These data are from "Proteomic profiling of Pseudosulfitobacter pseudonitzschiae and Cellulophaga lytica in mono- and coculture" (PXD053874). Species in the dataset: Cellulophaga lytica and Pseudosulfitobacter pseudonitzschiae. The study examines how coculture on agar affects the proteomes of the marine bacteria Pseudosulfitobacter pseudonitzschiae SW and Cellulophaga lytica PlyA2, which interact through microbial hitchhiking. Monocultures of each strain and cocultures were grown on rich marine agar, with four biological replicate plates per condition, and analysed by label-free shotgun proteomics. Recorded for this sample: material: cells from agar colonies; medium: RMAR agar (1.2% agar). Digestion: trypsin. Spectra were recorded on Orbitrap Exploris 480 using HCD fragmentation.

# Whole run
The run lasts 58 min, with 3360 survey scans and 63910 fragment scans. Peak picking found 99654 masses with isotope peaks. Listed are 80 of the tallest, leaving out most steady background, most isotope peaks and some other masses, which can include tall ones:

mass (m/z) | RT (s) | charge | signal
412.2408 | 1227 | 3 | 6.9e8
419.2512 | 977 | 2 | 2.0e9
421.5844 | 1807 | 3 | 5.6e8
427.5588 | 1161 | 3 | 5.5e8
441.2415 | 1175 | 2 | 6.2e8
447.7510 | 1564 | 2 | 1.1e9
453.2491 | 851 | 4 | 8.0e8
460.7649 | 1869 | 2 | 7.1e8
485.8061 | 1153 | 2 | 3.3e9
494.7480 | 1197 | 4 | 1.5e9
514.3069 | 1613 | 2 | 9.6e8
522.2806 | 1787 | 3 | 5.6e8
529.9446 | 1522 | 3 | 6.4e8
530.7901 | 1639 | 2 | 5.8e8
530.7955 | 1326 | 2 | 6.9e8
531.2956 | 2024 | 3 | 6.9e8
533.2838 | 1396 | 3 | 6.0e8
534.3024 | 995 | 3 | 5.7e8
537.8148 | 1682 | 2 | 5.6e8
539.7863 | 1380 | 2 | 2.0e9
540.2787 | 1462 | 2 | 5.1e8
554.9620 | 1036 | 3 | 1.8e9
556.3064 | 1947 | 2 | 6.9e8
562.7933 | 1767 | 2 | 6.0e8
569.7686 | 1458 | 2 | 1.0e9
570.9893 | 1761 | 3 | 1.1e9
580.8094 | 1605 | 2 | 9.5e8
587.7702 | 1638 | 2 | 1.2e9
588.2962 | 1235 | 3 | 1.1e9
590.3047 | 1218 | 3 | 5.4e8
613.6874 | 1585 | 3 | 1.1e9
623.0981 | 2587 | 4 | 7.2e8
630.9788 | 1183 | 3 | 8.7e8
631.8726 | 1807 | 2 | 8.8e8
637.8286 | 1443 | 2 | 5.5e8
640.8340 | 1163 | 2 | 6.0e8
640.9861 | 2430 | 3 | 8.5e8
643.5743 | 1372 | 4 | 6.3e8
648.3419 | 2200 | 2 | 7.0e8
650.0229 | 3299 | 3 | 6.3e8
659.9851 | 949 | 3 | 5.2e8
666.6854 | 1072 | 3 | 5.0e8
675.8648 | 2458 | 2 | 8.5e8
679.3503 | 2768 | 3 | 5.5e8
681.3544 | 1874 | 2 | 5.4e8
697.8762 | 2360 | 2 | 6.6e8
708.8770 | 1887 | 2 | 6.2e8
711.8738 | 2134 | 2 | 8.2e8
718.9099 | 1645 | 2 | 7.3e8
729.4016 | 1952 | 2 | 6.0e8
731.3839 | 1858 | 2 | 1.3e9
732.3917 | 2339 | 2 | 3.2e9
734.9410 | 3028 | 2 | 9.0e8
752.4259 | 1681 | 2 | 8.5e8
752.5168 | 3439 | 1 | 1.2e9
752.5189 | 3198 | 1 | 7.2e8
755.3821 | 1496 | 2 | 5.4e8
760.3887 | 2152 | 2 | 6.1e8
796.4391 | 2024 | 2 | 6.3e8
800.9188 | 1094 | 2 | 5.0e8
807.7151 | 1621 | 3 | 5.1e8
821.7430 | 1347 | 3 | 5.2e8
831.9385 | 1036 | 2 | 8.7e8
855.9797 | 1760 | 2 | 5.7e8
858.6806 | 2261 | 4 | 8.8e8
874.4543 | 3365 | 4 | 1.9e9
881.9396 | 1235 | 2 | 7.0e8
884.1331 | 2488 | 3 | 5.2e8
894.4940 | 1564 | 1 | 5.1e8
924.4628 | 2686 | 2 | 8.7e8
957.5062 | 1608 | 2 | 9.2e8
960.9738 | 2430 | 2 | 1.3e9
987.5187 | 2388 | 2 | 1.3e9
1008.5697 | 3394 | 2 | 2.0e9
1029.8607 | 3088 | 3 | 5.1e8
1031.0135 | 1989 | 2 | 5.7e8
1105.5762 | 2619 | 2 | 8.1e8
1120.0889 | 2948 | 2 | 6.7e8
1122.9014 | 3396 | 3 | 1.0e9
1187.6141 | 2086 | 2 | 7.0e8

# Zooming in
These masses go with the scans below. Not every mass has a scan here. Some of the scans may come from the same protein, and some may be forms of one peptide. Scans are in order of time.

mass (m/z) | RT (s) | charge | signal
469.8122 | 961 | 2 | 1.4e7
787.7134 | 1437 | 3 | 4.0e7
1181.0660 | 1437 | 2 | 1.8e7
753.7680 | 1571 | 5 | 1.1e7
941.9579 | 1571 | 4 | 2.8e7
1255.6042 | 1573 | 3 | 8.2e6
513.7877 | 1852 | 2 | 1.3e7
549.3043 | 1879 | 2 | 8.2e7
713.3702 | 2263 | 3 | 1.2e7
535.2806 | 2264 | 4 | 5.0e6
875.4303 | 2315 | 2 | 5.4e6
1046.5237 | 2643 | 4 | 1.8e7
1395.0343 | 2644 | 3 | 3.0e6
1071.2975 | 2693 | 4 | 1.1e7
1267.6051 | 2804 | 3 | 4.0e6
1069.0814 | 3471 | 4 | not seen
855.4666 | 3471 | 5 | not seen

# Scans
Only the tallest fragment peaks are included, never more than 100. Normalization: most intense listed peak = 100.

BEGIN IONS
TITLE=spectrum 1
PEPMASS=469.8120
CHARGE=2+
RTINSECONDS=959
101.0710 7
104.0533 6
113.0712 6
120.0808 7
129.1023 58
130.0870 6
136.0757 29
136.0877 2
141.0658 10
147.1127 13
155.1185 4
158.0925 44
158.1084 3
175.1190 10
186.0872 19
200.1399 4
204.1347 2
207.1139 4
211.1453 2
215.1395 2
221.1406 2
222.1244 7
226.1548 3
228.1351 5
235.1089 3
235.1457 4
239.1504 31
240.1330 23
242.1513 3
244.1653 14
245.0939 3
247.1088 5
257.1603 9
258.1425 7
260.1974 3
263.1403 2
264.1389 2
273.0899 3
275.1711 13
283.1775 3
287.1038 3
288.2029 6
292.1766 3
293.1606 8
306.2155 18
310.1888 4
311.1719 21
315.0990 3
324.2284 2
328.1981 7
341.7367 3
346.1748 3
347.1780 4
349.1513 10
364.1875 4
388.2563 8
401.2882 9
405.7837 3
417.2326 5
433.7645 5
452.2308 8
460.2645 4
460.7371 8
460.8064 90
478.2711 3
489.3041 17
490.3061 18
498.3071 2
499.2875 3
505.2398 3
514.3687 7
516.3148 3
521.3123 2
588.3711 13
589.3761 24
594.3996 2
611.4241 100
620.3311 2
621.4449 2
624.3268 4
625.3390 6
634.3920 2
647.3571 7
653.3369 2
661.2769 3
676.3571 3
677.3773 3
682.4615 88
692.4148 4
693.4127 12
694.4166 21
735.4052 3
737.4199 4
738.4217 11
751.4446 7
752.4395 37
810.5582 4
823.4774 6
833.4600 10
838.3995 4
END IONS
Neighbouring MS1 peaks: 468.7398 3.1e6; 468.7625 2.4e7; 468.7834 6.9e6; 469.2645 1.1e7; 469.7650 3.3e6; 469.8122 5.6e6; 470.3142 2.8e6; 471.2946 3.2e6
Ions assigned: y1+ +R = 175.1190 | y2+ +I = 288.2029 | y3+ +I = 401.2882 | y4+ +L = 514.3687 | y5+ +P = 611.4241 | y5++ = 306.2155 | y6+ +A = 682.4615 | y6++ = 341.7367 | y7+ +K = 810.5582 | y7++ = 405.7837 | b2+ +QK = 257.1603 | b3+ +A = 328.1981 | y1-NH3+ = 158.0925 | y5-NH3+ = 594.3996 | b2-H2O+ = 239.1504 | b2-NH3+ = 240.1330 | b3-H2O+ = 310.1888 | b3-NH3+ = 311.1719 | b5-NH3+ = 521.3123 | b6-NH3+ = 634.3920 | a1+ = 101.0710 | p-H2O++ = 460.8064 | internal KA = 200.1399 | internal PL = 211.1453 | internal PLI = 324.2284
Likeliest peptide: QKAPLIIR
Confidence: 0.99
Source protein: 3-methyl-2-oxobutanoate dehydrogenase (2-methylpropanoyl-transferring) (Celly_2779, F0RB19)
Another precursor seems to contribute: NAYVTIQK, 2+, precursor 468.76. Ions: y1+ = 147.1127 | b2+ = 186.0872 | y2+ = 275.1711 | b3+ = 349.1513 | y3+ = 388.2563 | y4+ = 489.3041 | y5+ = 588.3711

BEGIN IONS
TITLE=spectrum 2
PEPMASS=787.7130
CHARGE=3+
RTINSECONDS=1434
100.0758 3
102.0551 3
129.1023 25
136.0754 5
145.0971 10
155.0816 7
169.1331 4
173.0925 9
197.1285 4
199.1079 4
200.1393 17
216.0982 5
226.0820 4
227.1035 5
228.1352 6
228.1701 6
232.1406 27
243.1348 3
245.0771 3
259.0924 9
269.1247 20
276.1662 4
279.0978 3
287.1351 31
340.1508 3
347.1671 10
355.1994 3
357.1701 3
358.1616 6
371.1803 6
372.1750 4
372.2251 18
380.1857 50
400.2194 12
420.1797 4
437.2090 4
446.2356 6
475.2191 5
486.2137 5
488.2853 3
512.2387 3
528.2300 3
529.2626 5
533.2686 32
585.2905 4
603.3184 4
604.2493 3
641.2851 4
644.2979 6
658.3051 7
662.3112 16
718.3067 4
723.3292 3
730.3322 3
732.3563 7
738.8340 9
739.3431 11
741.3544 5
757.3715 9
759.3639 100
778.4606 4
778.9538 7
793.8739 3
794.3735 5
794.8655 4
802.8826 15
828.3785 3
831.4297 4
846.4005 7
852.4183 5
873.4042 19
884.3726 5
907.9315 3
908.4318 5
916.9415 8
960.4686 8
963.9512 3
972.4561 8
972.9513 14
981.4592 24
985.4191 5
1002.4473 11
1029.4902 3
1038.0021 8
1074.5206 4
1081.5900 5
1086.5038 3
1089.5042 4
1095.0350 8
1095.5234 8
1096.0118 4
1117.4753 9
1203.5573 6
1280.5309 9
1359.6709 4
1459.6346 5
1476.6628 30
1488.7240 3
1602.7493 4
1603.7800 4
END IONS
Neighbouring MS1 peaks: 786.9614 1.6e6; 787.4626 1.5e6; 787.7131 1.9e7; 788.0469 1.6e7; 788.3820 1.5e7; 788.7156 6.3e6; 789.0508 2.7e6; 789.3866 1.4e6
Ions assigned: y2+ +GR = 232.1406 | y3+ +D = 347.1671 | y4+ +V = 446.2356 | y5+ +S = 533.2686 | y6+ +E = 662.3112 | y7+ +P = 759.3639 | y7++ = 380.1857 | y8+ +N = 873.4042 | y8++ = 437.2090 | y9+ +E = 1002.4473 | y10+ +D = 1117.4753 | y11+ +Y = 1280.5309 | y13+ +PV = 1476.6628 | y13++ = 738.8340 | y14++ +K = 802.8826 | y15++ +V = 852.4183 | y16++ +E = 916.9415 | y17++ +E = 981.4592 | y18++ +I = 1038.0021 | b2+ +AT = 173.0925 | b3+ +N = 287.1351 | b4+ +I = 400.2194 | b5+ +E = 529.2626 | b6+ +E = 658.3051 | b7+ +V = 757.3715 | b10+ +KPV = 1081.5900 | b12+ +YD = 1359.6709 | b13+ +E = 1488.7240 | y6-H2O+ = 644.2979 | y7-H2O+ = 741.3544 | y7-H2O++ = 371.1803 | y9-NH3+ = 985.4191 | y13-NH3+ = 1459.6346 | y14-H2O++ = 793.8739 | y14-NH3++ = 794.3735 | y16-H2O++ = 907.9315 | y16-NH3++ = 908.4318 | y17-H2O++ = 972.4561 | y17-NH3++ = 972.9513 | y18-NH3++ = 1029.4902 | y19-NH3++ = 1086.5038 | b2-H2O+ = 155.0816 | b3-H2O+ = 269.1247 | b5-NH3+ = 512.2387 | a2+ = 145.0971 | a4+ = 372.2251 | internal PV-CO = 169.1331 | internal PV = 197.1285 | internal PE-CO = 199.1079 | internal NI-CO = 200.1393 | internal TN = 216.0982 | internal PE = 227.1035 | internal NI = 228.1352 | internal VK = 228.1701 | internal IE = 243.1348 | internal DE = 245.0771 | internal EE = 259.0924 | internal YD = 279.0978 | internal EEV-H2O = 340.1508 | internal EEV = 358.1616 | internal IEE = 372.1750 | internal PVYD = 475.2191 | internal KPVY = 488.2853 | internal PESVD = 528.2300 | internal PVYDEN = 718.3067 | immonium E = 102.0551 | immonium Y = 136.0754
Likeliest peptide: ATNIEEVKPVYDENPESVDGR
Confidence: 0.99
Source protein: 3-methyl-2-oxobutanoate dehydrogenase (2-methylpropanoyl-transferring) (Celly_2779, F0RB19)

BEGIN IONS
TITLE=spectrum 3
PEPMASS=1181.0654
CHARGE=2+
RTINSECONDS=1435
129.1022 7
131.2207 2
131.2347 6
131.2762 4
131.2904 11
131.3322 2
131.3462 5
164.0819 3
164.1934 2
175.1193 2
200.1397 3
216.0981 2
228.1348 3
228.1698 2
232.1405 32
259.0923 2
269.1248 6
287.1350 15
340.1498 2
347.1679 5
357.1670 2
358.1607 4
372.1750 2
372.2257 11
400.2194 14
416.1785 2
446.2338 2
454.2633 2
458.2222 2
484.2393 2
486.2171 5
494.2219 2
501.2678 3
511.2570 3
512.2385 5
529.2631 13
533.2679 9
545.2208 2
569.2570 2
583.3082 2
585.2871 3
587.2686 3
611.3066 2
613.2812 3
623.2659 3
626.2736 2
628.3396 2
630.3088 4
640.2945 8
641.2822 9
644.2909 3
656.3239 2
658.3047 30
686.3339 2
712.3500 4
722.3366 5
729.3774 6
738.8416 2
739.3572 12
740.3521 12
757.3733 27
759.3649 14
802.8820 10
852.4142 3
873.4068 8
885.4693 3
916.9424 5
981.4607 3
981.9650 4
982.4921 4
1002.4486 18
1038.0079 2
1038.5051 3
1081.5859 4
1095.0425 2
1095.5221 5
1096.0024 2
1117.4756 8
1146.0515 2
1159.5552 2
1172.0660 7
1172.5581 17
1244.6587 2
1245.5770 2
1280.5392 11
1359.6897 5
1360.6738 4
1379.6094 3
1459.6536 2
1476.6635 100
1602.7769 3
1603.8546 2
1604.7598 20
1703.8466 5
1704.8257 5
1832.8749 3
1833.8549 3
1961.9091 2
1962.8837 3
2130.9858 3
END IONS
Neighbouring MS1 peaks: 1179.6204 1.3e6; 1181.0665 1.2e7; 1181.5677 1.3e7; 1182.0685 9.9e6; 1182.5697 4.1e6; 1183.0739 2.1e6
The same neutral mass as scan 2, in a different charge state and at about the same time. Recurring here: that scan's y11+, y13+, y13++, y14++, y15++, y16++, y17++ and y18++.
Ions assigned: y1+ +R = 175.1193 | y2+ +G = 232.1405 | y3+ +D = 347.1679 | y4+ +V = 446.2338 | y5+ +S = 533.2679 | y7+ +PE = 759.3649 | y8+ +N = 873.4068 | y9+ +E = 1002.4486 | y10+ +D = 1117.4756 | y11+ +Y = 1280.5392 | y12+ +V = 1379.6094 | y13+ +P = 1476.6635 | y13++ = 738.8416 | y14+ +K = 1604.7598 | y14++ = 802.8820 | y15++ +V = 852.4142 | y16+ +E = 1832.8749 | y16++ = 916.9424 | y17+ +E = 1961.9091 | y17++ = 981.4607 | y18++ +I = 1038.0079 | b3+ +ATN = 287.1350 | b4+ +I = 400.2194 | b5+ +E = 529.2631 | b6+ +E = 658.3047 | b7+ +V = 757.3733 | b8+ +K = 885.4693 | b10+ +PV = 1081.5859 | b11+ +Y = 1244.6587 | b12+ +D = 1359.6897 | b14+ +EN = 1602.7769 | b3-H2O+ = 269.1248 | b5-H2O+ = 511.2570 | b5-NH3+ = 512.2385 | b6-H2O+ = 640.2945 | b6-NH3+ = 641.2822 | b7-H2O+ = 739.3572 | b7-NH3+ = 740.3521 | a4+ = 372.2257 | a5+ = 501.2678 | a6+ = 630.3088 | a7+ = 729.3774 | p-H2O++ = 1172.0660 | p-NH3++ = 1172.5581 | internal NI-CO = 200.1397 | internal TN = 216.0981 | internal NI = 228.1348 | internal VK = 228.1698 | internal EE = 259.0923 | internal EEV-H2O = 340.1498 | internal EEV = 358.1607 | internal IEE = 372.1750 | internal EVKP = 454.2633 | internal TNIE = 458.2222 | internal NIEE = 486.2171 | y17++ iso1 = 981.9650 | y18++ iso1 = 1038.5051
Likeliest peptide: ATNIEEVKPVYDENPESVDGR
Confidence: 0.99
Source protein: 3-methyl-2-oxobutanoate dehydrogenase (2-methylpropanoyl-transferring) (Celly_2779, F0RB19)

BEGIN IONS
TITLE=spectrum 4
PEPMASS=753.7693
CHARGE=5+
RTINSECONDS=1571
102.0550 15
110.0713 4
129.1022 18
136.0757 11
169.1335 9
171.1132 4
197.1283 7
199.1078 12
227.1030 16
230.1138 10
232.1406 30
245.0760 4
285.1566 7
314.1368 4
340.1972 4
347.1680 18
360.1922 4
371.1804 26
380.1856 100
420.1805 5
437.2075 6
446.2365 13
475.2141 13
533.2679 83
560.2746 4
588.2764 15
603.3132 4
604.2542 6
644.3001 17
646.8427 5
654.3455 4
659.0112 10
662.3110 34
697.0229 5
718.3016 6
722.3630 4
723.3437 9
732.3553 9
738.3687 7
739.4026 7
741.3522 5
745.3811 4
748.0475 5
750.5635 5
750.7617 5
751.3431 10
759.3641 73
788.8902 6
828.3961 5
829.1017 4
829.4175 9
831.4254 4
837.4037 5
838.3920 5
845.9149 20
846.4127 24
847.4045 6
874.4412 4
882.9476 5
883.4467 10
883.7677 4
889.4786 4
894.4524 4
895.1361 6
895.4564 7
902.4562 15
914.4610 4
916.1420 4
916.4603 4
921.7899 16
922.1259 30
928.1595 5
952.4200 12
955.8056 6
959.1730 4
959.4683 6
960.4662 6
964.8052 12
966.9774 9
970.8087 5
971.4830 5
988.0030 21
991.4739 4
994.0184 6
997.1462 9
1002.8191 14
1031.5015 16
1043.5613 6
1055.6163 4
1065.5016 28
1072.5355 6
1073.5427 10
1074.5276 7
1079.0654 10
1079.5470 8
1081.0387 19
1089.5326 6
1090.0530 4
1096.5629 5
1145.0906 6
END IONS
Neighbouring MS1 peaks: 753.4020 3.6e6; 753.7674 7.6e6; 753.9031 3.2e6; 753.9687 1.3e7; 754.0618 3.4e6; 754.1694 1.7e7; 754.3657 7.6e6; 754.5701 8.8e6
Relative to scan 2, the neutral mass is about 1403.69 Da heavier. Recurring here: that scan's y2+, y3+, y4+, y5+, y6+, y7+, y7++ and y8++.
Ions assigned: y2+ +GR = 232.1406 | y3+ +D = 347.1680 | y4+ +V = 446.2365 | y5+ +S = 533.2679 | y6+ +E = 662.3110 | y7+ +P = 759.3641 | y7++ = 380.1856 | y8++ +N = 437.2075 | b5+ = 588.2764 | b6+ +Y = 751.3431 | b8+ +SN = 952.4200 | b9+ +L = 1065.5016 | b13++ = 738.3687 | b14++ +T = 788.8902 | b15++ +N = 845.9149 | b16++ +I = 902.4562 | b17++ +E = 966.9774 | b18++ +E = 1031.5015 | b19++ +V = 1081.0387 | b20++ +K = 1145.0906 | b22+++ +PV = 829.1017 | b23+++ +Y = 883.4467 | b24+++ +D = 921.7899 | b25+++ +E = 964.8052 | b26+++ +N = 1002.8191 | y6-H2O+ = 644.3001 | y7-H2O+ = 741.3522 | y7-H2O++ = 371.1804 | b15-NH3++ = 837.4037 | a6+ = 723.3437 | internal PV-CO = 169.1335 | internal PV = 197.1283 | internal PE-CO = 199.1078 | internal PE = 227.1030 | internal DE = 245.0760 | internal PES = 314.1368 | internal PNK = 340.1972 | internal PVY = 360.1922 | internal PVYDEN = 718.3016 | immonium E = 102.0550 | immonium H = 110.0713 | immonium Y = 136.0757 | b15++ iso1 = 846.4127 | b24+++ iso1 = 922.1259
Likeliest peptide: YSSHLYSNLPNKATNIEEVKPVYDENPESVDGR
Confidence: 0.99
Source protein: 3-methyl-2-oxobutanoate dehydrogenase (2-methylpropanoyl-transferring) (Celly_2779, F0RB19)

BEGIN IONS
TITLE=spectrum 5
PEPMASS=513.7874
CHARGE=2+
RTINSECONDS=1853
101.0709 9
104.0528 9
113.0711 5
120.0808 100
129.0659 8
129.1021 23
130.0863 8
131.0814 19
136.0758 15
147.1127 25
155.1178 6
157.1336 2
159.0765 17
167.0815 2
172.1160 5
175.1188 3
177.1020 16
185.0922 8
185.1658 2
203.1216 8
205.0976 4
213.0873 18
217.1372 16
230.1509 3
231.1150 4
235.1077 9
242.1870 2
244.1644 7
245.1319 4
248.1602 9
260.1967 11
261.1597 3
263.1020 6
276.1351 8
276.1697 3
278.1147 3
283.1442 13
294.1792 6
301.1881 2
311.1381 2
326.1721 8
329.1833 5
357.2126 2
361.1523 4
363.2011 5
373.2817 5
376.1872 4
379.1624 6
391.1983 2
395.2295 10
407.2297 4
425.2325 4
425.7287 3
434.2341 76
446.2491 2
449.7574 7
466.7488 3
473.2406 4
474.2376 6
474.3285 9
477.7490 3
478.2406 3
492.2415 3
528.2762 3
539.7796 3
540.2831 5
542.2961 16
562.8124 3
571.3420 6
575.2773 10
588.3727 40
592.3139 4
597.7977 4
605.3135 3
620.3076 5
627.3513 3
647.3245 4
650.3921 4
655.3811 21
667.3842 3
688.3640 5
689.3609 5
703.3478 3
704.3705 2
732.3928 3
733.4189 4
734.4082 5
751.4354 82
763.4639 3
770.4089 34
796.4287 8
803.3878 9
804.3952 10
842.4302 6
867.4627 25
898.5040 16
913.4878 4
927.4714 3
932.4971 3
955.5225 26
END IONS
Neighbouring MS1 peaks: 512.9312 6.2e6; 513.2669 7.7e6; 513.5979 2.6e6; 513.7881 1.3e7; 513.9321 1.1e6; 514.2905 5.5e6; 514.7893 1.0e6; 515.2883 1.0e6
Ions assigned: y1+ +K = 147.1127 | y2+ +L = 260.1967 | y3+ +L = 373.2817 | y4+ +T = 474.3285 | y5+ +N = 588.3727 | y6+ +Y = 751.4354 | y7+ +F = 898.5040 | y7++ = 449.7574 | y8+ +G = 955.5225 | b2+ +AG = 129.0659 | b3+ +F = 276.1351 | y1-H2O+ = 129.1021 | y1-NH3+ = 130.0863 | y2-H2O+ = 242.1870 | y5-NH3+ = 571.3420 | y6-H2O+ = 733.4189 | y6-NH3+ = 734.4082 | a2+ = 101.0709 | internal NTL = 329.1833 | internal YNT-H2O = 361.1523 | internal YNT = 379.1624 | immonium F = 120.0808 | immonium Y = 136.0758
Likeliest peptide: AGFYNTLLK
Confidence: 0.99
Source protein: 3-methyl-2-oxobutanoate dehydrogenase (2-methylpropanoyl-transferring) (Celly_2779, F0RB19)

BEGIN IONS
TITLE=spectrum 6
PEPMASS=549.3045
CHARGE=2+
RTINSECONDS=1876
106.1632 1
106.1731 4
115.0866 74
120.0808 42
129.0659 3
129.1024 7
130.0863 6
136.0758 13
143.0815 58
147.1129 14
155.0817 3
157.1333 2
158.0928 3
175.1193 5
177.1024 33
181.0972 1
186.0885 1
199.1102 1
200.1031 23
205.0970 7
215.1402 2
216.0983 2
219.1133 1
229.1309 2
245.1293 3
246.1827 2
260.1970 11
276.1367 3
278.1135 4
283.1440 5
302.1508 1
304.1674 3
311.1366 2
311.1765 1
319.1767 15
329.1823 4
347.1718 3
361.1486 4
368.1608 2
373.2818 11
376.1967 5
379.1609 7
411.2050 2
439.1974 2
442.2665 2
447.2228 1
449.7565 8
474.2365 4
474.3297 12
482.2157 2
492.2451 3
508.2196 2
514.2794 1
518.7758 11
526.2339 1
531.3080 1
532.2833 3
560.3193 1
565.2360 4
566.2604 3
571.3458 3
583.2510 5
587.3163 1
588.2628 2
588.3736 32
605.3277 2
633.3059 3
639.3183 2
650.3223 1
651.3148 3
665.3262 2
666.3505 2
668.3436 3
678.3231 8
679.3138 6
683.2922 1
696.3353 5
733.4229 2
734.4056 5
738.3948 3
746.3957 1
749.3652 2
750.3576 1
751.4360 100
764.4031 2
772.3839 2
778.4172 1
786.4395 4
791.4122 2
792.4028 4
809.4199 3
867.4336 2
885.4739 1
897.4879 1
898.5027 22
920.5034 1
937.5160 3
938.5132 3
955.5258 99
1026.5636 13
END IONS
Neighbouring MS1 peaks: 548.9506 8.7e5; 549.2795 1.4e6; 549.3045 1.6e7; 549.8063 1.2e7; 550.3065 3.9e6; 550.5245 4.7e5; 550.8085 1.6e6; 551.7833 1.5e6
Against scan 5, the neutral mass is about 71.03 Da heavier. The peaks in common include that scan's y2+, y3+, y4+, y5+, y6+, y7+, y7++ and y8+. Moved by the same mass: scan 5's b2+ to 200.1031 (b3+ here), b3+ to 347.1718 (b4+ here).
Ions assigned: y1+ +K = 147.1129 | y2+ +L = 260.1970 | y3+ +L = 373.2818 | y4+ +T = 474.3297 | y5+ +N = 588.3736 | y6+ +Y = 751.4360 | y7+ +F = 898.5027 | y7++ = 449.7565 | y8+ +G = 955.5258 | y9+ +A = 1026.5636 | b2+ +AA = 143.0815 | b3+ +G = 200.1031 | b4+ +F = 347.1718 | y1-H2O+ = 129.1024 | y1-NH3+ = 130.0863 | y5-NH3+ = 571.3458 | y6-H2O+ = 733.4229 | y6-NH3+ = 734.4056 | y8-H2O+ = 937.5160 | a2+ = 115.0866 | a4+ = 319.1767 | internal AG = 129.0659 | internal GF-CO = 177.1024 | internal GF = 205.0970 | internal TL = 215.1402 | internal NT = 216.0983 | internal AGF = 276.1367 | internal YN = 278.1135 | internal FY-CO = 283.1440 | internal FY = 311.1366 | internal NTL = 329.1823 | internal YNT-H2O = 361.1486 | internal GFY = 368.1608 | internal YNT = 379.1609 | internal AGFY = 439.1974 | internal NTLL = 442.2665 | internal YNTL = 492.2451 | internal FYNT = 526.2339 | immonium F = 120.0808 | immonium Y = 136.0758 | y8-H2O+ iso1 = 938.5132
Likeliest peptide: AAGFYNTLLK
Confidence: 0.99
Source protein: 3-methyl-2-oxobutanoate dehydrogenase (2-methylpropanoyl-transferring) (Celly_2779, F0RB19)

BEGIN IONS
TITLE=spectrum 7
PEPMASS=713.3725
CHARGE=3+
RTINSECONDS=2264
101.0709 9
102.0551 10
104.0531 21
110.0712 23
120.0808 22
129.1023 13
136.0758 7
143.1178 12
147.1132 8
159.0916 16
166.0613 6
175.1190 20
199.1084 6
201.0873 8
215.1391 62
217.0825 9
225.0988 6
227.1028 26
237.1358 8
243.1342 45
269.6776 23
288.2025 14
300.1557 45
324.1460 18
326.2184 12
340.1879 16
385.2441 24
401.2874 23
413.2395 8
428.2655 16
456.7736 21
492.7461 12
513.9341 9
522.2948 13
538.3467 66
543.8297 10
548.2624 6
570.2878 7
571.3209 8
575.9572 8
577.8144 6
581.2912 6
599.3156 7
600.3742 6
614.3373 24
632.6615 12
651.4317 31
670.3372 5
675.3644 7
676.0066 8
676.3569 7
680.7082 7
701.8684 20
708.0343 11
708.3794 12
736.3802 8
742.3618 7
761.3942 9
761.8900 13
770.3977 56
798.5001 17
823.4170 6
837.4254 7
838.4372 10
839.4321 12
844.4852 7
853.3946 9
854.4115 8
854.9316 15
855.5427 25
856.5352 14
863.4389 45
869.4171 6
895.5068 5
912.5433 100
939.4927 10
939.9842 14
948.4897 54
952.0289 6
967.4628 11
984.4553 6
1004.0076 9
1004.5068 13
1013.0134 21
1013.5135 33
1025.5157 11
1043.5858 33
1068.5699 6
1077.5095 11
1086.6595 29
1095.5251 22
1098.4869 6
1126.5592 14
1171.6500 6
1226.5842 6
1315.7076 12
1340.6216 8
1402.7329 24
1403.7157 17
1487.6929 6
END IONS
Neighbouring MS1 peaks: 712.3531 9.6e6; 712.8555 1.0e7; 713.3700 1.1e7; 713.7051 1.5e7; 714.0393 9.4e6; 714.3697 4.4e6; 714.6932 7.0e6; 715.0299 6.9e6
Ions assigned: y1+ +R = 175.1190 | y2+ +L = 288.2025 | y3+ +L = 401.2874 | y4+ +H = 538.3467 | y4++ = 269.6776 | y5+ +I = 651.4317 | y5++ = 326.2184 | y6+ +F = 798.5001 | y7++ +G = 428.2655 | y8+ +G = 912.5433 | y8++ = 456.7736 | y9+ +M = 1043.5858 | y9++ = 522.2948 | y10+ +Q = 1171.6500 | y12+ +GS = 1315.7076 | y13+ +S = 1402.7329 | y13++ = 701.8684 | y14++ +H = 770.3977 | y15++ +W = 863.4389 | y17++ +GI = 948.4897 | y17+++ = 632.6615 | y18++ +E = 1013.0134 | b2+ +LE = 243.1342 | b3+ +G = 300.1557 | b4+ +I = 413.2395 | b5+ +W = 599.3156 | b6+ +H = 736.3802 | b7+ +S = 823.4170 | b9+ +GS = 967.4628 | b10+ +Q = 1095.5251 | b10++ = 548.2624 | b13+ +MGG = 1340.6216 | b14+ +F = 1487.6929 | b16++ +IH = 869.4171 | y8-NH3+ = 895.5068 | y10-NH3++ = 577.8144 | y14-H2O++ = 761.3942 | y14-NH3++ = 761.8900 | y15-NH3++ = 854.9316 | y17-H2O++ = 939.4927 | y17-NH3++ = 939.9842 | y18-H2O++ = 1004.0076 | y18-NH3++ = 1004.5068 | b10-H2O+ = 1077.5095 | a2+ = 215.1391 | a4+ = 385.2441 | a5+ = 571.3209 | a6+ = 708.3794 | internal HS = 225.0988 | internal WH = 324.1460 | immonium Q = 101.0709 | immonium E = 102.0551 | immonium M = 104.0531 | immonium H = 110.0712 | immonium F = 120.0808 | immonium W = 159.0916 | y18++ iso1 = 1013.5135
Likeliest peptide: LEGIWHSGSQMGGFIHLLR
Confidence: 0.99
Source protein: 3-methyl-2-oxobutanoate dehydrogenase (2-methylpropanoyl-transferring) (Celly_2779, F0RB19)

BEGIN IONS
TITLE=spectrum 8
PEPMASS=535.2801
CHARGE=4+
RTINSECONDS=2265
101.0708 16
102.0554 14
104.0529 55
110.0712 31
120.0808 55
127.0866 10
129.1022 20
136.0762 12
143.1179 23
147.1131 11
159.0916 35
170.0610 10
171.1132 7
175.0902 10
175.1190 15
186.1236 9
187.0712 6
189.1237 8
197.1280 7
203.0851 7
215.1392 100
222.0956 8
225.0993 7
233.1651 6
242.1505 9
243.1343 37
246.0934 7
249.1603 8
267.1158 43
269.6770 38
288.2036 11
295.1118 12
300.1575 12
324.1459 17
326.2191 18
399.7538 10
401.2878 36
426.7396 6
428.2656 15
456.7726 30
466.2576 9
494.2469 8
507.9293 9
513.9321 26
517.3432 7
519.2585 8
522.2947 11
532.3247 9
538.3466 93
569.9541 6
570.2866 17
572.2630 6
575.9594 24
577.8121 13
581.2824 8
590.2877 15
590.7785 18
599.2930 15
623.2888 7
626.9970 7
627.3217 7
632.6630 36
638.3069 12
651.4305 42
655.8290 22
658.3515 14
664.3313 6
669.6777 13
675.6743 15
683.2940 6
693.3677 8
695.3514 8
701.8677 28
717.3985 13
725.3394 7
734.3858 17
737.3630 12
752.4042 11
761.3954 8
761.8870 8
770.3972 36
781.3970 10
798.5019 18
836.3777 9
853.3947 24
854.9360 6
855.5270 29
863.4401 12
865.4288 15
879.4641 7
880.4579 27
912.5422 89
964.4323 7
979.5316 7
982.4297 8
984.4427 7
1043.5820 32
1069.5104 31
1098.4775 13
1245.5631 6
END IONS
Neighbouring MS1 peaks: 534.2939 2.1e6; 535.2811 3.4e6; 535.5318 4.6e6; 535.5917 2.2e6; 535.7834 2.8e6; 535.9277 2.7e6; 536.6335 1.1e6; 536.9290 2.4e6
Same neutral mass as scan 7, in a different charge state and at about the same time. Recurring here: that scan's y8+, y8++, y9+, y9++, y13++, y14++, y15++ and y17+++.
Ions assigned: y1+ +R = 175.1190 | y2+ +L = 288.2036 | y3+ +L = 401.2878 | y4+ +H = 538.3466 | y4++ = 269.6770 | y5+ +I = 651.4305 | y5++ = 326.2191 | y6+ +F = 798.5019 | y6++ = 399.7538 | y7+ +G = 855.5270 | y7++ = 428.2656 | y8+ +G = 912.5422 | y8++ = 456.7726 | y9+ +M = 1043.5820 | y9++ = 522.2947 | y12++ +GSQ = 658.3515 | y13++ +S = 701.8677 | y14++ +H = 770.3972 | y14+++ = 513.9321 | y15++ +W = 863.4401 | y15+++ = 575.9594 | y17+++ +GI = 632.6630 | y18+++ +E = 675.6743 | b2+ +LE = 243.1343 | b3+ +G = 300.1575 | y10-NH3++ = 577.8121 | y14-H2O++ = 761.3954 | y14-NH3++ = 761.8870 | a2+ = 215.1392 | internal GI-CO = 143.1179 | internal GI = 171.1132 | internal EG = 187.0712 | internal HS = 225.0993 | internal MGG = 246.0934 | internal WH = 324.1459 | immonium Q = 101.0708 | immonium E = 102.0554 | immonium M = 104.0529 | immonium H = 110.0712 | immonium F = 120.0808 | immonium W = 159.0916
Likeliest peptide: LEGIWHSGSQMGGFIHLLR
Confidence: 0.99
Source protein: 3-methyl-2-oxobutanoate dehydrogenase (2-methylpropanoyl-transferring) (Celly_2779, F0RB19)
Another precursor seems to contribute: MYLQGFMSDWAKK, 3+, precursor 535.59. Ions: y1+ = 147.1131 | b2+ = 295.1118 | y4+ = 532.3247 | y6+ = 734.3858 | y7+ = 865.4288 | y9+ = 1069.5104

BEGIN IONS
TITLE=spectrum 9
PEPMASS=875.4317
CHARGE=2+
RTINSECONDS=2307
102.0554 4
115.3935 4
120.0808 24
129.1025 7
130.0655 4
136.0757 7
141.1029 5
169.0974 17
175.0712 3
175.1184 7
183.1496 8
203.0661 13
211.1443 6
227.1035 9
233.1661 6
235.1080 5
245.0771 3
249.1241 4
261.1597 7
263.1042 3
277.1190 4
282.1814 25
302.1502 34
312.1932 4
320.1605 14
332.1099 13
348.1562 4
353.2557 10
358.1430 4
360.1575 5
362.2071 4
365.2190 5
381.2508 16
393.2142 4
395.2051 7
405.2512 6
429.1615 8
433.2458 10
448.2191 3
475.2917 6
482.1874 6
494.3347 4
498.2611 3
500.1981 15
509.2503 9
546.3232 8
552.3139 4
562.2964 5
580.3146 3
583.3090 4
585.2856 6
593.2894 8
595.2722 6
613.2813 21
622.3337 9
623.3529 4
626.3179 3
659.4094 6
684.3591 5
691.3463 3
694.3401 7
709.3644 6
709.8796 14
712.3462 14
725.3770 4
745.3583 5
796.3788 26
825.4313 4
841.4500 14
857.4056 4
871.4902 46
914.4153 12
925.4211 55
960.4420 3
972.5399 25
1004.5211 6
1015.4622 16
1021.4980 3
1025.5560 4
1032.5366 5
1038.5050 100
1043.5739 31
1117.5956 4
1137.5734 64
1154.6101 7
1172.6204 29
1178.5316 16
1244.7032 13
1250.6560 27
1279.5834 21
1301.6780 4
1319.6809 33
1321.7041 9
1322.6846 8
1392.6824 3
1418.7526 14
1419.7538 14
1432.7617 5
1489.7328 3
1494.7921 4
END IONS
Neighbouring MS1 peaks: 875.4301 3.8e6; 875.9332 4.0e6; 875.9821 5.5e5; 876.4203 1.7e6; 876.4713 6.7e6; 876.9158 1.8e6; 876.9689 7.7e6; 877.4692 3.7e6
Ions assigned: y1+ +R = 175.1184 | y3+ +GY = 395.2051 | y4+ +N = 509.2503 | y5+ +L = 622.3337 | y6+ +C[+71.0371] = 796.3788 | y7+ +E = 925.4211 | y8+ +I = 1038.5050 | y9+ +V = 1137.5734 | y10+ +L = 1250.6560 | y11+ +A = 1321.7041 | y12+ +P = 1418.7526 | y12++ = 709.8796 | b2+ +SD = 203.0661 | b3+ +E = 332.1099 | b4+ +P = 429.1615 | b5+ +A = 500.1981 | b6+ +L = 613.2813 | b7+ +V = 712.3462 | b8+ +I = 825.4313 | b5-H2O+ = 482.1874 | b6-H2O+ = 595.2722 | b7-H2O+ = 694.3401 | a2+ = 175.0712 | a6+ = 585.2856 | a7+ = 684.3591 | internal PA-CO = 141.1029 | internal PA = 169.0974 | internal EP = 227.1035 | internal DE = 245.0771 | internal PAL = 282.1814 | internal PALV = 381.2508 | internal LNGY = 448.2191 | internal PALVI = 494.3347 | immonium E = 102.0554 | immonium Y = 136.0757 | y12+ iso1 = 1419.7538
Likeliest peptide: SDEPALVIEC[+71.0371]LNGYR
Confidence: 0.90
Source protein: 3-methyl-2-oxobutanoate dehydrogenase (2-methylpropanoyl-transferring) (Celly_2779, F0RB19)

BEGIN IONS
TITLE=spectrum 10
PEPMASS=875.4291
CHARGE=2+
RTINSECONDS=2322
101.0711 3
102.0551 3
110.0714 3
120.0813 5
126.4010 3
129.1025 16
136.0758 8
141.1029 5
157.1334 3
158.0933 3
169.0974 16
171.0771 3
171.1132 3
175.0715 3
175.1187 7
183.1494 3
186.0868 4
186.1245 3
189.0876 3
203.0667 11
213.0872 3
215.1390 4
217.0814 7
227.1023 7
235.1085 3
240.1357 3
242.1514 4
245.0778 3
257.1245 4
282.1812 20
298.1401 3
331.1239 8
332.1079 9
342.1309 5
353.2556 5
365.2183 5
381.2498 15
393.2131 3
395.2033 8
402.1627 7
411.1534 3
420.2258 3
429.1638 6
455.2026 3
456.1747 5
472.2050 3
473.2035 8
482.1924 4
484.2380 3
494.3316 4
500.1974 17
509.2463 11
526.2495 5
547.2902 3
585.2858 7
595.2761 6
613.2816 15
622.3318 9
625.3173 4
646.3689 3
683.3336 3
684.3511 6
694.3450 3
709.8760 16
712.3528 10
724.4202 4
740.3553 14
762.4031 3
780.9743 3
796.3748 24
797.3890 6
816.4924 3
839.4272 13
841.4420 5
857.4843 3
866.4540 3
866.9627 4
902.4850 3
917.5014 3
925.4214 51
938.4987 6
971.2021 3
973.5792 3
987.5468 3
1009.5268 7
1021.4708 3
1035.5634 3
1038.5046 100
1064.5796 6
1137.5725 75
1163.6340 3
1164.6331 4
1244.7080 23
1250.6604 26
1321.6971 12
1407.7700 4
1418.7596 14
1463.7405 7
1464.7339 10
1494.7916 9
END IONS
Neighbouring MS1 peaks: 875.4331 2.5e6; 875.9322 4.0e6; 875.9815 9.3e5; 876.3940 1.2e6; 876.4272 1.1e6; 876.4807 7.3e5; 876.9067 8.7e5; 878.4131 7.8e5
Same precursor as scan 9 and at about the same time. The peaks in common include scan 9's y6+, y7+, y8+, y9+, y10+, y11+, y12+ and y12++.
Ions assigned: y1+ +R = 175.1187 | y3+ +GY = 395.2033 | y4+ +N = 509.2463 | y5+ +L = 622.3318 | y6+ +C[+71.0371] = 796.3748 | y7+ +E = 925.4214 | y8+ +I = 1038.5046 | y9+ +V = 1137.5725 | y10+ +L = 1250.6604 | y11+ +A = 1321.6971 | y12+ +P = 1418.7596 | y12++ = 709.8760 | b2+ +SD = 203.0667 | b3+ +E = 332.1079 | b4+ +P = 429.1638 | b5+ +A = 500.1974 | b6+ +L = 613.2816 | b7+ +V = 712.3528 | y1-NH3+ = 158.0933 | y8-NH3+ = 1021.4708 | b4-H2O+ = 411.1534 | b5-H2O+ = 482.1924 | b6-H2O+ = 595.2761 | b7-H2O+ = 694.3450 | a2+ = 175.0715 | a5+ = 472.2050 | a6+ = 585.2858 | internal PA-CO = 141.1029 | internal PA = 169.0974 | internal DE-CO = 217.0814 | internal EP = 227.1023 | internal DE = 245.0778 | internal PAL = 282.1812 | internal EPA = 298.1401 | internal DEP = 342.1309 | internal PALV = 381.2498 | internal PALVI = 494.3316 | immonium E = 102.0551 | immonium Y = 136.0758
Likeliest peptide: SDEPALVIEC[+71.0371]LNGYR
Confidence: 0.90
Source protein: 3-methyl-2-oxobutanoate dehydrogenase (2-methylpropanoyl-transferring) (Celly_2779, F0RB19)

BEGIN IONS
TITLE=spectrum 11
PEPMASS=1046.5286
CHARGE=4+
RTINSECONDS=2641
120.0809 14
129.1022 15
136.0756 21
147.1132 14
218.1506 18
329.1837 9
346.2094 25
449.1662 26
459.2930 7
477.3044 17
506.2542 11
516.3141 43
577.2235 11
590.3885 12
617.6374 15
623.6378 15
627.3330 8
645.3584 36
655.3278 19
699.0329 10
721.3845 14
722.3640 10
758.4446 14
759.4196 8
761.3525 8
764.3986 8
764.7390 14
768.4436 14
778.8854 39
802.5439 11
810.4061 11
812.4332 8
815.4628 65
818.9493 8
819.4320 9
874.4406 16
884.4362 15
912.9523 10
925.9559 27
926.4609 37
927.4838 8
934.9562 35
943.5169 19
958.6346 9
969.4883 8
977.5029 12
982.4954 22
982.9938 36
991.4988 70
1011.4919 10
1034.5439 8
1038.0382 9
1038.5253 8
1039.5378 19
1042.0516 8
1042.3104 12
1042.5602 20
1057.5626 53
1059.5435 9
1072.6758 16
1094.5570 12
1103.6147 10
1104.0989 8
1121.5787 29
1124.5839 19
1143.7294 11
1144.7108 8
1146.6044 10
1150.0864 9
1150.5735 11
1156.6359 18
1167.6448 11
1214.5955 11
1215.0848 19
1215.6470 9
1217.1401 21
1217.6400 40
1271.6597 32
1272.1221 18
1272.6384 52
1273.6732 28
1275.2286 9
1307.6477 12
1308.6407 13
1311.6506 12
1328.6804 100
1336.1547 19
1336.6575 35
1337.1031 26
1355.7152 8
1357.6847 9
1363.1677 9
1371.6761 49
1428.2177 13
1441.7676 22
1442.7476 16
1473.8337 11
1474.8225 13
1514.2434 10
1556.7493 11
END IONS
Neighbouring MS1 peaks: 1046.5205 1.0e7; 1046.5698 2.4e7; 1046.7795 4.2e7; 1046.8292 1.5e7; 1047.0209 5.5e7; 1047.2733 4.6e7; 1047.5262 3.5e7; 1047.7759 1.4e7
Ions assigned: y1+ +K = 147.1132 | y2+ +A = 218.1506 | y3+ +Q = 346.2094 | y4+ +L = 459.2930 | y5+ +G = 516.3141 | y6+ +E = 645.3584 | y7+ +L = 758.4446 | y8+ +G = 815.4628 | y9+ +Q = 943.5169 | y10+ +N = 1057.5626 | y11+ +V = 1156.6359 | y14+ +IGD = 1441.7676 | y14++ = 721.3845 | b6+ = 759.4196 | b7+ +D = 874.4406 | b8+ +H = 1011.4919 | b8++ = 506.2542 | b9+ +I = 1124.5839 | b10+ +F = 1271.6597 | b11+ +G = 1328.6804 | b13+ +NN = 1556.7493 | b13++ = 778.8854 | b15++ +PN = 884.4362 | b16++ +T = 934.9562 | b16+++ = 623.6378 | b17++ +L = 991.4988 | b18+++ +I = 699.0329 | b19++ +F = 1121.5787 | b20++ +G = 1150.0864 | b21++ +E = 1214.5955 | b22++ +D = 1272.1221 | b23++ +A = 1307.6477 | b24++ +G = 1336.1547 | b25++ +A = 1371.6761 | b26++ +I = 1428.2177 | b28++ +GD = 1514.2434 | y1-H2O+ = 129.1022 | y3-NH3+ = 329.1837 | y10-H2O+ = 1039.5378 | y17-NH3++ = 812.4332 | b10-H2O++ = 627.3330 | b11-NH3+ = 1311.6506 | b16-H2O++ = 925.9559 | b17-H2O++ = 982.4954 | b17-NH3++ = 982.9938 | b25-NH3++ = 1363.1677 | internal FGED = 449.1662 | immonium F = 120.0809 | b16-H2O++ iso1 = 926.4609 | b24++ iso1 = 1336.6575
Likeliest peptide: ILRDNFDHIFGNNPNTLIFGEDAGAIGDVNQGLEGLQAK
Confidence: 0.99
Source protein: 3-methyl-2-oxobutanoate dehydrogenase (2-methylpropanoyl-transferring) (Celly_2779, F0RB19)

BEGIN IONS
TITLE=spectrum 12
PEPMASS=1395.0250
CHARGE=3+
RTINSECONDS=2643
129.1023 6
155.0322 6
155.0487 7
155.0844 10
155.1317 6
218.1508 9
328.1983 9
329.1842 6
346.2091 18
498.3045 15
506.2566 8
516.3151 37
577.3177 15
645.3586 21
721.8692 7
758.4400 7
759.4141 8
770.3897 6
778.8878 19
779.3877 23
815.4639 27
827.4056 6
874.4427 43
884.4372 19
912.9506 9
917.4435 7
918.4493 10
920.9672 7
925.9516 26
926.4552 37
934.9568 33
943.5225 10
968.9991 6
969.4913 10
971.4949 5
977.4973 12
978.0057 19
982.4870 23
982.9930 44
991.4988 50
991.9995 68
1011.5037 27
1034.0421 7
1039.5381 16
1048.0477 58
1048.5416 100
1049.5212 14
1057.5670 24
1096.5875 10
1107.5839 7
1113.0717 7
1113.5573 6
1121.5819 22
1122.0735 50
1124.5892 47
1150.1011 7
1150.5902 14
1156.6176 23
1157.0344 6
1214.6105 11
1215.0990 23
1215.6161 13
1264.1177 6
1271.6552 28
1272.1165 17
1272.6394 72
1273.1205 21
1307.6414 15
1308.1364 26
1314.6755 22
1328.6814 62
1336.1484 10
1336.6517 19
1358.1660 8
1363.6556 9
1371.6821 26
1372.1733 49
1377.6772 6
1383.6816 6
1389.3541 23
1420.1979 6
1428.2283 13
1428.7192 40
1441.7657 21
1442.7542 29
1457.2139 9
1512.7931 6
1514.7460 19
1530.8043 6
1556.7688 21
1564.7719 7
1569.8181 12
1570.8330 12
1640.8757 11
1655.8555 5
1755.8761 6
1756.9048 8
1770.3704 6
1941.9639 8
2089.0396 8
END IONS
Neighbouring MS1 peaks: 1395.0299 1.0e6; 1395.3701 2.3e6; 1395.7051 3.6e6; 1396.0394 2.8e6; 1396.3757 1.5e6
Same neutral mass as scan 11, at another charge and at about the same time. Shared peaks include scan 11's y3+, y5+, y6+, y7+, y8+, y9+, y10+ and y14+.
Ions assigned: y2+ +AK = 218.1508 | y3+ +Q = 346.2091 | y5+ +GL = 516.3151 | y6+ +E = 645.3586 | y7+ +L = 758.4400 | y8+ +G = 815.4639 | y9+ +Q = 943.5225 | y10+ +N = 1057.5670 | y14+ = 1441.7657 | y15+ +A = 1512.7931 | y16+ +G = 1569.8181 | y17+ +A = 1640.8757 | y18+ +D = 1755.8761 | y20+ +GE = 1941.9639 | y20++ = 971.4949 | y21+ +F = 2089.0396 | b4+ = 498.3045 | b6+ +NF = 759.4141 | b7+ +D = 874.4427 | b8+ +H = 1011.5037 | b8++ = 506.2566 | b9+ +I = 1124.5892 | b10+ +F = 1271.6552 | b11+ +G = 1328.6814 | b12++ +N = 721.8692 | b13+ +N = 1556.7688 | b13++ = 778.8878 | b14++ +P = 827.4056 | b15++ +N = 884.4372 | b16++ +T = 934.9568 | b17++ +L = 991.4988 | b18++ +I = 1048.0477 | b19++ +F = 1121.5819 | b20++ +G = 1150.1011 | b21++ +E = 1214.6105 | b22++ +D = 1272.1165 | b23++ +A = 1307.6414 | b24++ +G = 1336.1484 | b25++ +A = 1371.6821 | b26++ +I = 1428.2283 | y1-H2O+ = 129.1023 | y3-H2O+ = 328.1983 | y3-NH3+ = 329.1842 | b16-H2O++ = 925.9516 | b16-NH3++ = 926.4552 | b17-H2O++ = 982.4870 | b17-NH3++ = 982.9930 | b19-NH3++ = 1113.0717 | a9+ = 1096.5875 | p-NH3+++ = 1389.3541 | b13++ iso1 = 779.3877 | b17++ iso1 = 991.9995 | b18++ iso1 = 1048.5416 | b23++ iso1 = 1308.1364 | b24++ iso1 = 1336.6517 | b25++ iso1 = 1372.1733 | b26++ iso1 = 1428.7192 | y16+ iso1 = 1570.8330
Likeliest peptide: ILRDNFDHIFGNNPNTLIFGEDAGAIGDVNQGLEGLQAK
Confidence: 0.90
Source protein: 3-methyl-2-oxobutanoate dehydrogenase (2-methylpropanoyl-transferring) (Celly_2779, F0RB19)

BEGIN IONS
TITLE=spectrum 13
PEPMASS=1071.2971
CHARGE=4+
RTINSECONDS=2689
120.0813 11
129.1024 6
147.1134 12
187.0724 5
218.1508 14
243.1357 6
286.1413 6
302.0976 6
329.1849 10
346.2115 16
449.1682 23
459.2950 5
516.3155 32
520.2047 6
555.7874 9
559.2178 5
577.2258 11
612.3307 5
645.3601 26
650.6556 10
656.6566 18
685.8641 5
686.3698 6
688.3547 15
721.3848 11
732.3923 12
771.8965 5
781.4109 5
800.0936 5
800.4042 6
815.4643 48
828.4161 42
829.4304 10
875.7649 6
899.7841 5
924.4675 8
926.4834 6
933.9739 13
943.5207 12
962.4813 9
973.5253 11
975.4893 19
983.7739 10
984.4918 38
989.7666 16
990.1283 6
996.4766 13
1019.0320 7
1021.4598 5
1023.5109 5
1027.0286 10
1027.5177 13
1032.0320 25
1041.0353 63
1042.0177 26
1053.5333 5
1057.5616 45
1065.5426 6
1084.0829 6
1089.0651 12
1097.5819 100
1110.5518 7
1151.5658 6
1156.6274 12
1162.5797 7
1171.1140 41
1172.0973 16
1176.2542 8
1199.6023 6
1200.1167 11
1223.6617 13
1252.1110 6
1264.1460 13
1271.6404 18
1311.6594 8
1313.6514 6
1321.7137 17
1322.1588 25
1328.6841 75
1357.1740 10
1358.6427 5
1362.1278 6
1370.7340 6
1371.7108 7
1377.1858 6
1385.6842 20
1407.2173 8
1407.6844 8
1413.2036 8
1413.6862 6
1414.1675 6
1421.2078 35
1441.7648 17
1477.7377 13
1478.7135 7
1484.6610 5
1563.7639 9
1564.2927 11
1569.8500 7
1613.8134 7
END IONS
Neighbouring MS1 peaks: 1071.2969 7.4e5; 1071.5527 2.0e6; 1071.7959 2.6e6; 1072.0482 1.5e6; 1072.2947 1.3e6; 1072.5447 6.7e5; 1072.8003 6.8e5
Against scan 11, this peptide measures about 99.07 Da heavier. The peaks in common include that scan's y5+, y6+, y8+, y9+, y10+, y11+, y14+ and y14++. Moved by the same mass, divided by the ion's charge: that scan's b7+ to 973.5253 (b8+ here), b8+ to 1110.5518 (b9+ here), b8++ to 555.7874 (b9++ here), b9+ to 1223.6617 (b10+ here), b10+ to 1370.7340 (b11+ here).
Ions assigned: y1+ +K = 147.1134 | y2+ +A = 218.1508 | y3+ +Q = 346.2115 | y4+ +L = 459.2950 | y5+ +G = 516.3155 | y6+ +E = 645.3601 | y8+ +GL = 815.4643 | y9+ +Q = 943.5207 | y10+ +N = 1057.5616 | y11+ +V = 1156.6274 | y12+ +D = 1271.6404 | y13+ +G = 1328.6841 | y14+ +I = 1441.7648 | y14++ = 721.3848 | y16+ +GA = 1569.8500 | b8+ = 973.5253 | b9+ +H = 1110.5518 | b9++ = 555.7874 | b10+ +I = 1223.6617 | b10++ = 612.3307 | b11+ +F = 1370.7340 | b11++ = 685.8641 | b14++ +GNN = 828.4161 | b16++ +PN = 933.9739 | b17++ +T = 984.4918 | b17+++ = 656.6566 | b18++ +L = 1041.0353 | b19++ +I = 1097.5819 | b20++ +F = 1171.1140 | b21++ +G = 1199.6023 | b21+++ = 800.0936 | b22++ +E = 1264.1460 | b24++ +DA = 1357.1740 | b25++ +G = 1385.6842 | b26++ +A = 1421.2078 | b27++ +I = 1477.7377 | b29++ +GD = 1563.7639 | y1-H2O+ = 129.1024 | y3-NH3+ = 329.1849 | y9-NH3+ = 926.4834 | y13-NH3+ = 1311.6594 | y20-H2O++ = 962.4813 | y24-NH3++ = 1200.1167 | b17-H2O++ = 975.4893 | b18-H2O++ = 1032.0320 | b19-NH3++ = 1089.0651 | b20-NH3++ = 1162.5797 | b25-NH3++ = 1377.1858 | internal GE = 187.0724 | internal LE = 243.1357 | internal IGD = 286.1413 | internal GED = 302.0976 | internal FGED = 449.1682 | immonium F = 120.0813 | b11++ iso1 = 686.3698
Likeliest peptide: VILRDNFDHIFGNNPNTLIFGEDAGAIGDVNQGLEGLQAK
Confidence: 0.99
Source protein: 3-methyl-2-oxobutanoate dehydrogenase (2-methylpropanoyl-transferring) (Celly_2779, F0RB19)

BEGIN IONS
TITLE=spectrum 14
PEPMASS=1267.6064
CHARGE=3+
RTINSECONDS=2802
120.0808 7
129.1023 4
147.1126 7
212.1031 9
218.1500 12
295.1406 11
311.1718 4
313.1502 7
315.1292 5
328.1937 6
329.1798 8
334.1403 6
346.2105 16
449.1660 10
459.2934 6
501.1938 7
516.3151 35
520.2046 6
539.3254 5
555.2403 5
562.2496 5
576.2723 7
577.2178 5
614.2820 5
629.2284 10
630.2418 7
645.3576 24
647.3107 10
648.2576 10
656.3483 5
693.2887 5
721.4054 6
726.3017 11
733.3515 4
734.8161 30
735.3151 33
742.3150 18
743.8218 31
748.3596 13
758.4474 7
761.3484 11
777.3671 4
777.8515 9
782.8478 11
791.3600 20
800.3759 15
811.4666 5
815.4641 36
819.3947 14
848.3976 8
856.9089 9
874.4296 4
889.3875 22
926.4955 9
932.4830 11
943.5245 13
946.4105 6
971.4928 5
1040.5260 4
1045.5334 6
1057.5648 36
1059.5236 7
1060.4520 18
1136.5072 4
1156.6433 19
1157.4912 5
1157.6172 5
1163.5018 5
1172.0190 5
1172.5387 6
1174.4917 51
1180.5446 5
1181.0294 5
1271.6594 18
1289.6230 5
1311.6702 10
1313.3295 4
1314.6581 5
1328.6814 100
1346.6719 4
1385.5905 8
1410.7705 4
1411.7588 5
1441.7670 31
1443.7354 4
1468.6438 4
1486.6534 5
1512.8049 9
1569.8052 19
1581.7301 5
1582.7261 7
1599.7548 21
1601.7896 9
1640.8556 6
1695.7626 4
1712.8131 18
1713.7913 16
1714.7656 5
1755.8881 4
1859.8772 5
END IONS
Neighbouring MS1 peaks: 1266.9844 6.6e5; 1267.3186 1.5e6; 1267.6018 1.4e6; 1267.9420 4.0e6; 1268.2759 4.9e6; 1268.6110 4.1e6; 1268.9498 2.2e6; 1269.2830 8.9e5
Compared with scan 12, the neutral mass is about 382.26 Da lighter. The peaks in common include scan 12's y8+, y9+, y10+, y14+, y15+, y17+, y18+ and y20++. Moved by the same mass, divided by the ion's charge: scan 12's b10+ to 889.3875 (b7+ here), b11+ to 946.4105 (b8+ here), b13+ to 1174.4917 (b10+ here), b16++ to 743.8218 (b13++ here), b18++ to 856.9089 (b15++ here).
Ions assigned: y1+ +K = 147.1126 | y2+ +A = 218.1500 | y3+ +Q = 346.2105 | y4+ +L = 459.2934 | y5+ +G = 516.3151 | y6+ +E = 645.3576 | y7+ +L = 758.4474 | y8+ +G = 815.4641 | y9+ +Q = 943.5245 | y10+ +N = 1057.5648 | y11+ +V = 1156.6433 | y12+ +D = 1271.6594 | y13+ +G = 1328.6814 | y14+ +I = 1441.7670 | y15+ +A = 1512.8049 | y17+ +AG = 1640.8556 | y18+ +D = 1755.8881 | y20++ +GE = 971.4928 | b5+ = 629.2284 | b6+ +I = 742.3150 | b7+ +F = 889.3875 | b8+ +G = 946.4105 | b9+ +N = 1060.4520 | b10+ +N = 1174.4917 | b12+ +PN = 1385.5905 | b13+ +T = 1486.6534 | b13++ = 743.8218 | b15+ +LI = 1712.8131 | b15++ = 856.9089 | b16+ +F = 1859.8772 | b22++ = 1180.5446 | y1-H2O+ = 129.1023 | y3-NH3+ = 329.1798 | y9-NH3+ = 926.4955 | y10-NH3+ = 1040.5260 | y13-NH3+ = 1311.6702 | b13-H2O+ = 1468.6438 | b13-H2O++ = 734.8161 | b13-NH3++ = 735.3151 | b14-H2O+ = 1581.7301 | b14-H2O++ = 791.3600 | b15-NH3+ = 1695.7626 | b15-NH3++ = 848.3976 | b21-NH3++ = 1136.5072 | b22-NH3++ = 1172.0190 | internal NP = 212.1031 | internal PNT-H2O = 295.1406 | internal PNT = 313.1502 | internal DAGA = 315.1292 | internal FGE = 334.1403 | internal FGED = 449.1660 | immonium F = 120.0808 | b14-H2O+ iso1 = 1582.7261
Likeliest peptide: DNFDHIFGNNPNTLIFGEDAGAIGDVNQGLEGLQAK
Confidence: 0.90
Source protein: 3-methyl-2-oxobutanoate dehydrogenase (2-methylpropanoyl-transferring) (Celly_2779, F0RB19)

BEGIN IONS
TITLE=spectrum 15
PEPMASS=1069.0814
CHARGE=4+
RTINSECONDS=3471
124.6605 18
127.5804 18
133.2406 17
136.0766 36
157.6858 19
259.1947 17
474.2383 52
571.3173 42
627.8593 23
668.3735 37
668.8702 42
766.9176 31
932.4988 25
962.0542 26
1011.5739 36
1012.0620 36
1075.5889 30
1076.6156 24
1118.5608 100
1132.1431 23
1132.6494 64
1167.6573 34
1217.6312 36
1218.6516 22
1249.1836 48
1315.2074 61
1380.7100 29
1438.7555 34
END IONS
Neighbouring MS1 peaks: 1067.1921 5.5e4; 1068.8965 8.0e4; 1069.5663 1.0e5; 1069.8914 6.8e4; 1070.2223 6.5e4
Ions assigned: y18++ = 1011.5739 | y19++ +Q = 1075.5889 | y20++ +L = 1132.1431 | y21++ +A = 1167.6573 | y22++ +Y = 1249.1836 | b10++ = 571.3173 | b11++ +L = 627.8593 | b13++ +DY = 766.9176 | immonium Y = 136.0766
Likeliest peptide: GLRPIAEIQYLDYLMYALQTLSDDLATLLYRTVGKQK
Confidence: 0.60
Could also be: other (prob. 0.40)
Source protein: 3-methyl-2-oxobutanoate dehydrogenase (2-methylpropanoyl-transferring) (Celly_2779, F0RB19), if the peptide is right

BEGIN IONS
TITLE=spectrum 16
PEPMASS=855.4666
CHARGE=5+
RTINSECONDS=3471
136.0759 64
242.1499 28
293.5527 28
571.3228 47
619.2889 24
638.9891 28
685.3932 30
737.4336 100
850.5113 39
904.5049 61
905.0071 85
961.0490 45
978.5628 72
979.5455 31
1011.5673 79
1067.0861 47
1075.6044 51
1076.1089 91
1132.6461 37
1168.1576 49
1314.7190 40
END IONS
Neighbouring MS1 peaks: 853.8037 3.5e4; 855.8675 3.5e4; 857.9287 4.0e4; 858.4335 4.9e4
Ions assigned: y16++ = 904.5049 | y17++ +L = 961.0490 | y18++ +T = 1011.5673 | y19++ +Q = 1075.6044 | y23++ = 1314.7190 | b7+ = 737.4336 | b8+ +I = 850.5113 | b9+ +Q = 978.5628 | b10++ +Y = 571.3228 | y19-NH3++ = 1067.0861 | internal IQ = 242.1499 | immonium Y = 136.0759 | y16++ iso1 = 905.0071 | y19++ iso1 = 1076.1089
Likeliest peptide: GLRPIAEIQYLDYLMYALQTLSDDLATLLYRTVGKQK
Confidence: 0.90
Source protein: 3-methyl-2-oxobutanoate dehydrogenase (2-methylpropanoyl-transferring) (Celly_2779, F0RB19)

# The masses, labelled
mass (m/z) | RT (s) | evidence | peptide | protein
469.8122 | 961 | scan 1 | QKAPLIIR | 3-methyl-2-oxobutanoate dehydrogenase (2-methylpropanoyl-transferring) (F0RB19)
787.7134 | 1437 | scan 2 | ATNIEEVKPVYDENPESVDGR | 3-methyl-2-oxobutanoate dehydrogenase (2-methylpropanoyl-transferring) (F0RB19)
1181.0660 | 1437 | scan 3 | ATNIEEVKPVYDENPESVDGR | 3-methyl-2-oxobutanoate dehydrogenase (2-methylpropanoyl-transferring) (F0RB19)
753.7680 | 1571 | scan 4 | YSSHLYSNLPNKATNIEEVKPVYDENPESVDGR | 3-methyl-2-oxobutanoate dehydrogenase (2-methylpropanoyl-transferring) (F0RB19)
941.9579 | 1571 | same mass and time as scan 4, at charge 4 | YSSHLYSNLPNKATNIEEVKPVYDENPESVDGR | 3-methyl-2-oxobutanoate dehydrogenase (2-methylpropanoyl-transferring) (F0RB19)
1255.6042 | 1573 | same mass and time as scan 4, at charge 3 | YSSHLYSNLPNKATNIEEVKPVYDENPESVDGR | 3-methyl-2-oxobutanoate dehydrogenase (2-methylpropanoyl-transferring) (F0RB19)
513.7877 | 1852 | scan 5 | AGFYNTLLK | 3-methyl-2-oxobutanoate dehydrogenase (2-methylpropanoyl-transferring) (F0RB19)
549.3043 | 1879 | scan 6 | AAGFYNTLLK | 3-methyl-2-oxobutanoate dehydrogenase (2-methylpropanoyl-transferring) (F0RB19)
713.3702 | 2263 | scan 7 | LEGIWHSGSQMGGFIHLLR | 3-methyl-2-oxobutanoate dehydrogenase (2-methylpropanoyl-transferring) (F0RB19)
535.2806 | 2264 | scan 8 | LEGIWHSGSQMGGFIHLLR | 3-methyl-2-oxobutanoate dehydrogenase (2-methylpropanoyl-transferring) (F0RB19)
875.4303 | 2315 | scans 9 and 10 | SDEPALVIEC[+71.0371]LNGYR | 3-methyl-2-oxobutanoate dehydrogenase (2-methylpropanoyl-transferring) (F0RB19)
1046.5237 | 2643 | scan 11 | ILRDNFDHIFGNNPNTLIFGEDAGAIGDVNQGLEGLQAK | 3-methyl-2-oxobutanoate dehydrogenase (2-methylpropanoyl-transferring) (F0RB19)
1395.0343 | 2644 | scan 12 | ILRDNFDHIFGNNPNTLIFGEDAGAIGDVNQGLEGLQAK | 3-methyl-2-oxobutanoate dehydrogenase (2-methylpropanoyl-transferring) (F0RB19)
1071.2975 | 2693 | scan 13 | VILRDNFDHIFGNNPNTLIFGEDAGAIGDVNQGLEGLQAK | 3-methyl-2-oxobutanoate dehydrogenase (2-methylpropanoyl-transferring) (F0RB19)
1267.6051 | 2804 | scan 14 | DNFDHIFGNNPNTLIFGEDAGAIGDVNQGLEGLQAK | 3-methyl-2-oxobutanoate dehydrogenase (2-methylpropanoyl-transferring) (F0RB19)
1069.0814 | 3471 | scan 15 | GLRPIAEIQYLDYLMYALQTLSDDLATLLYRTVGKQK (uncertain) | 3-methyl-2-oxobutanoate dehydrogenase (2-methylpropanoyl-transferring) (F0RB19), if the peptide is right
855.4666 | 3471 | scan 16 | GLRPIAEIQYLDYLMYALQTLSDDLATLLYRTVGKQK | 3-methyl-2-oxobutanoate dehydrogenase (2-methylpropanoyl-transferring) (F0RB19)

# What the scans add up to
- Scans 1, 2, 3, 4, 5, 6, 7, 8, 9, 10, 11, 12, 13, 14 and 16: 11 peptides of 3-methyl-2-oxobutanoate dehydrogenase (2-methylpropanoyl-transferring) (Celly_2779, F0RB19). These scans cover residues 440-512, 539-581, 587-605 and 618-642 of its 803 residues. Scan 15 may belong here too.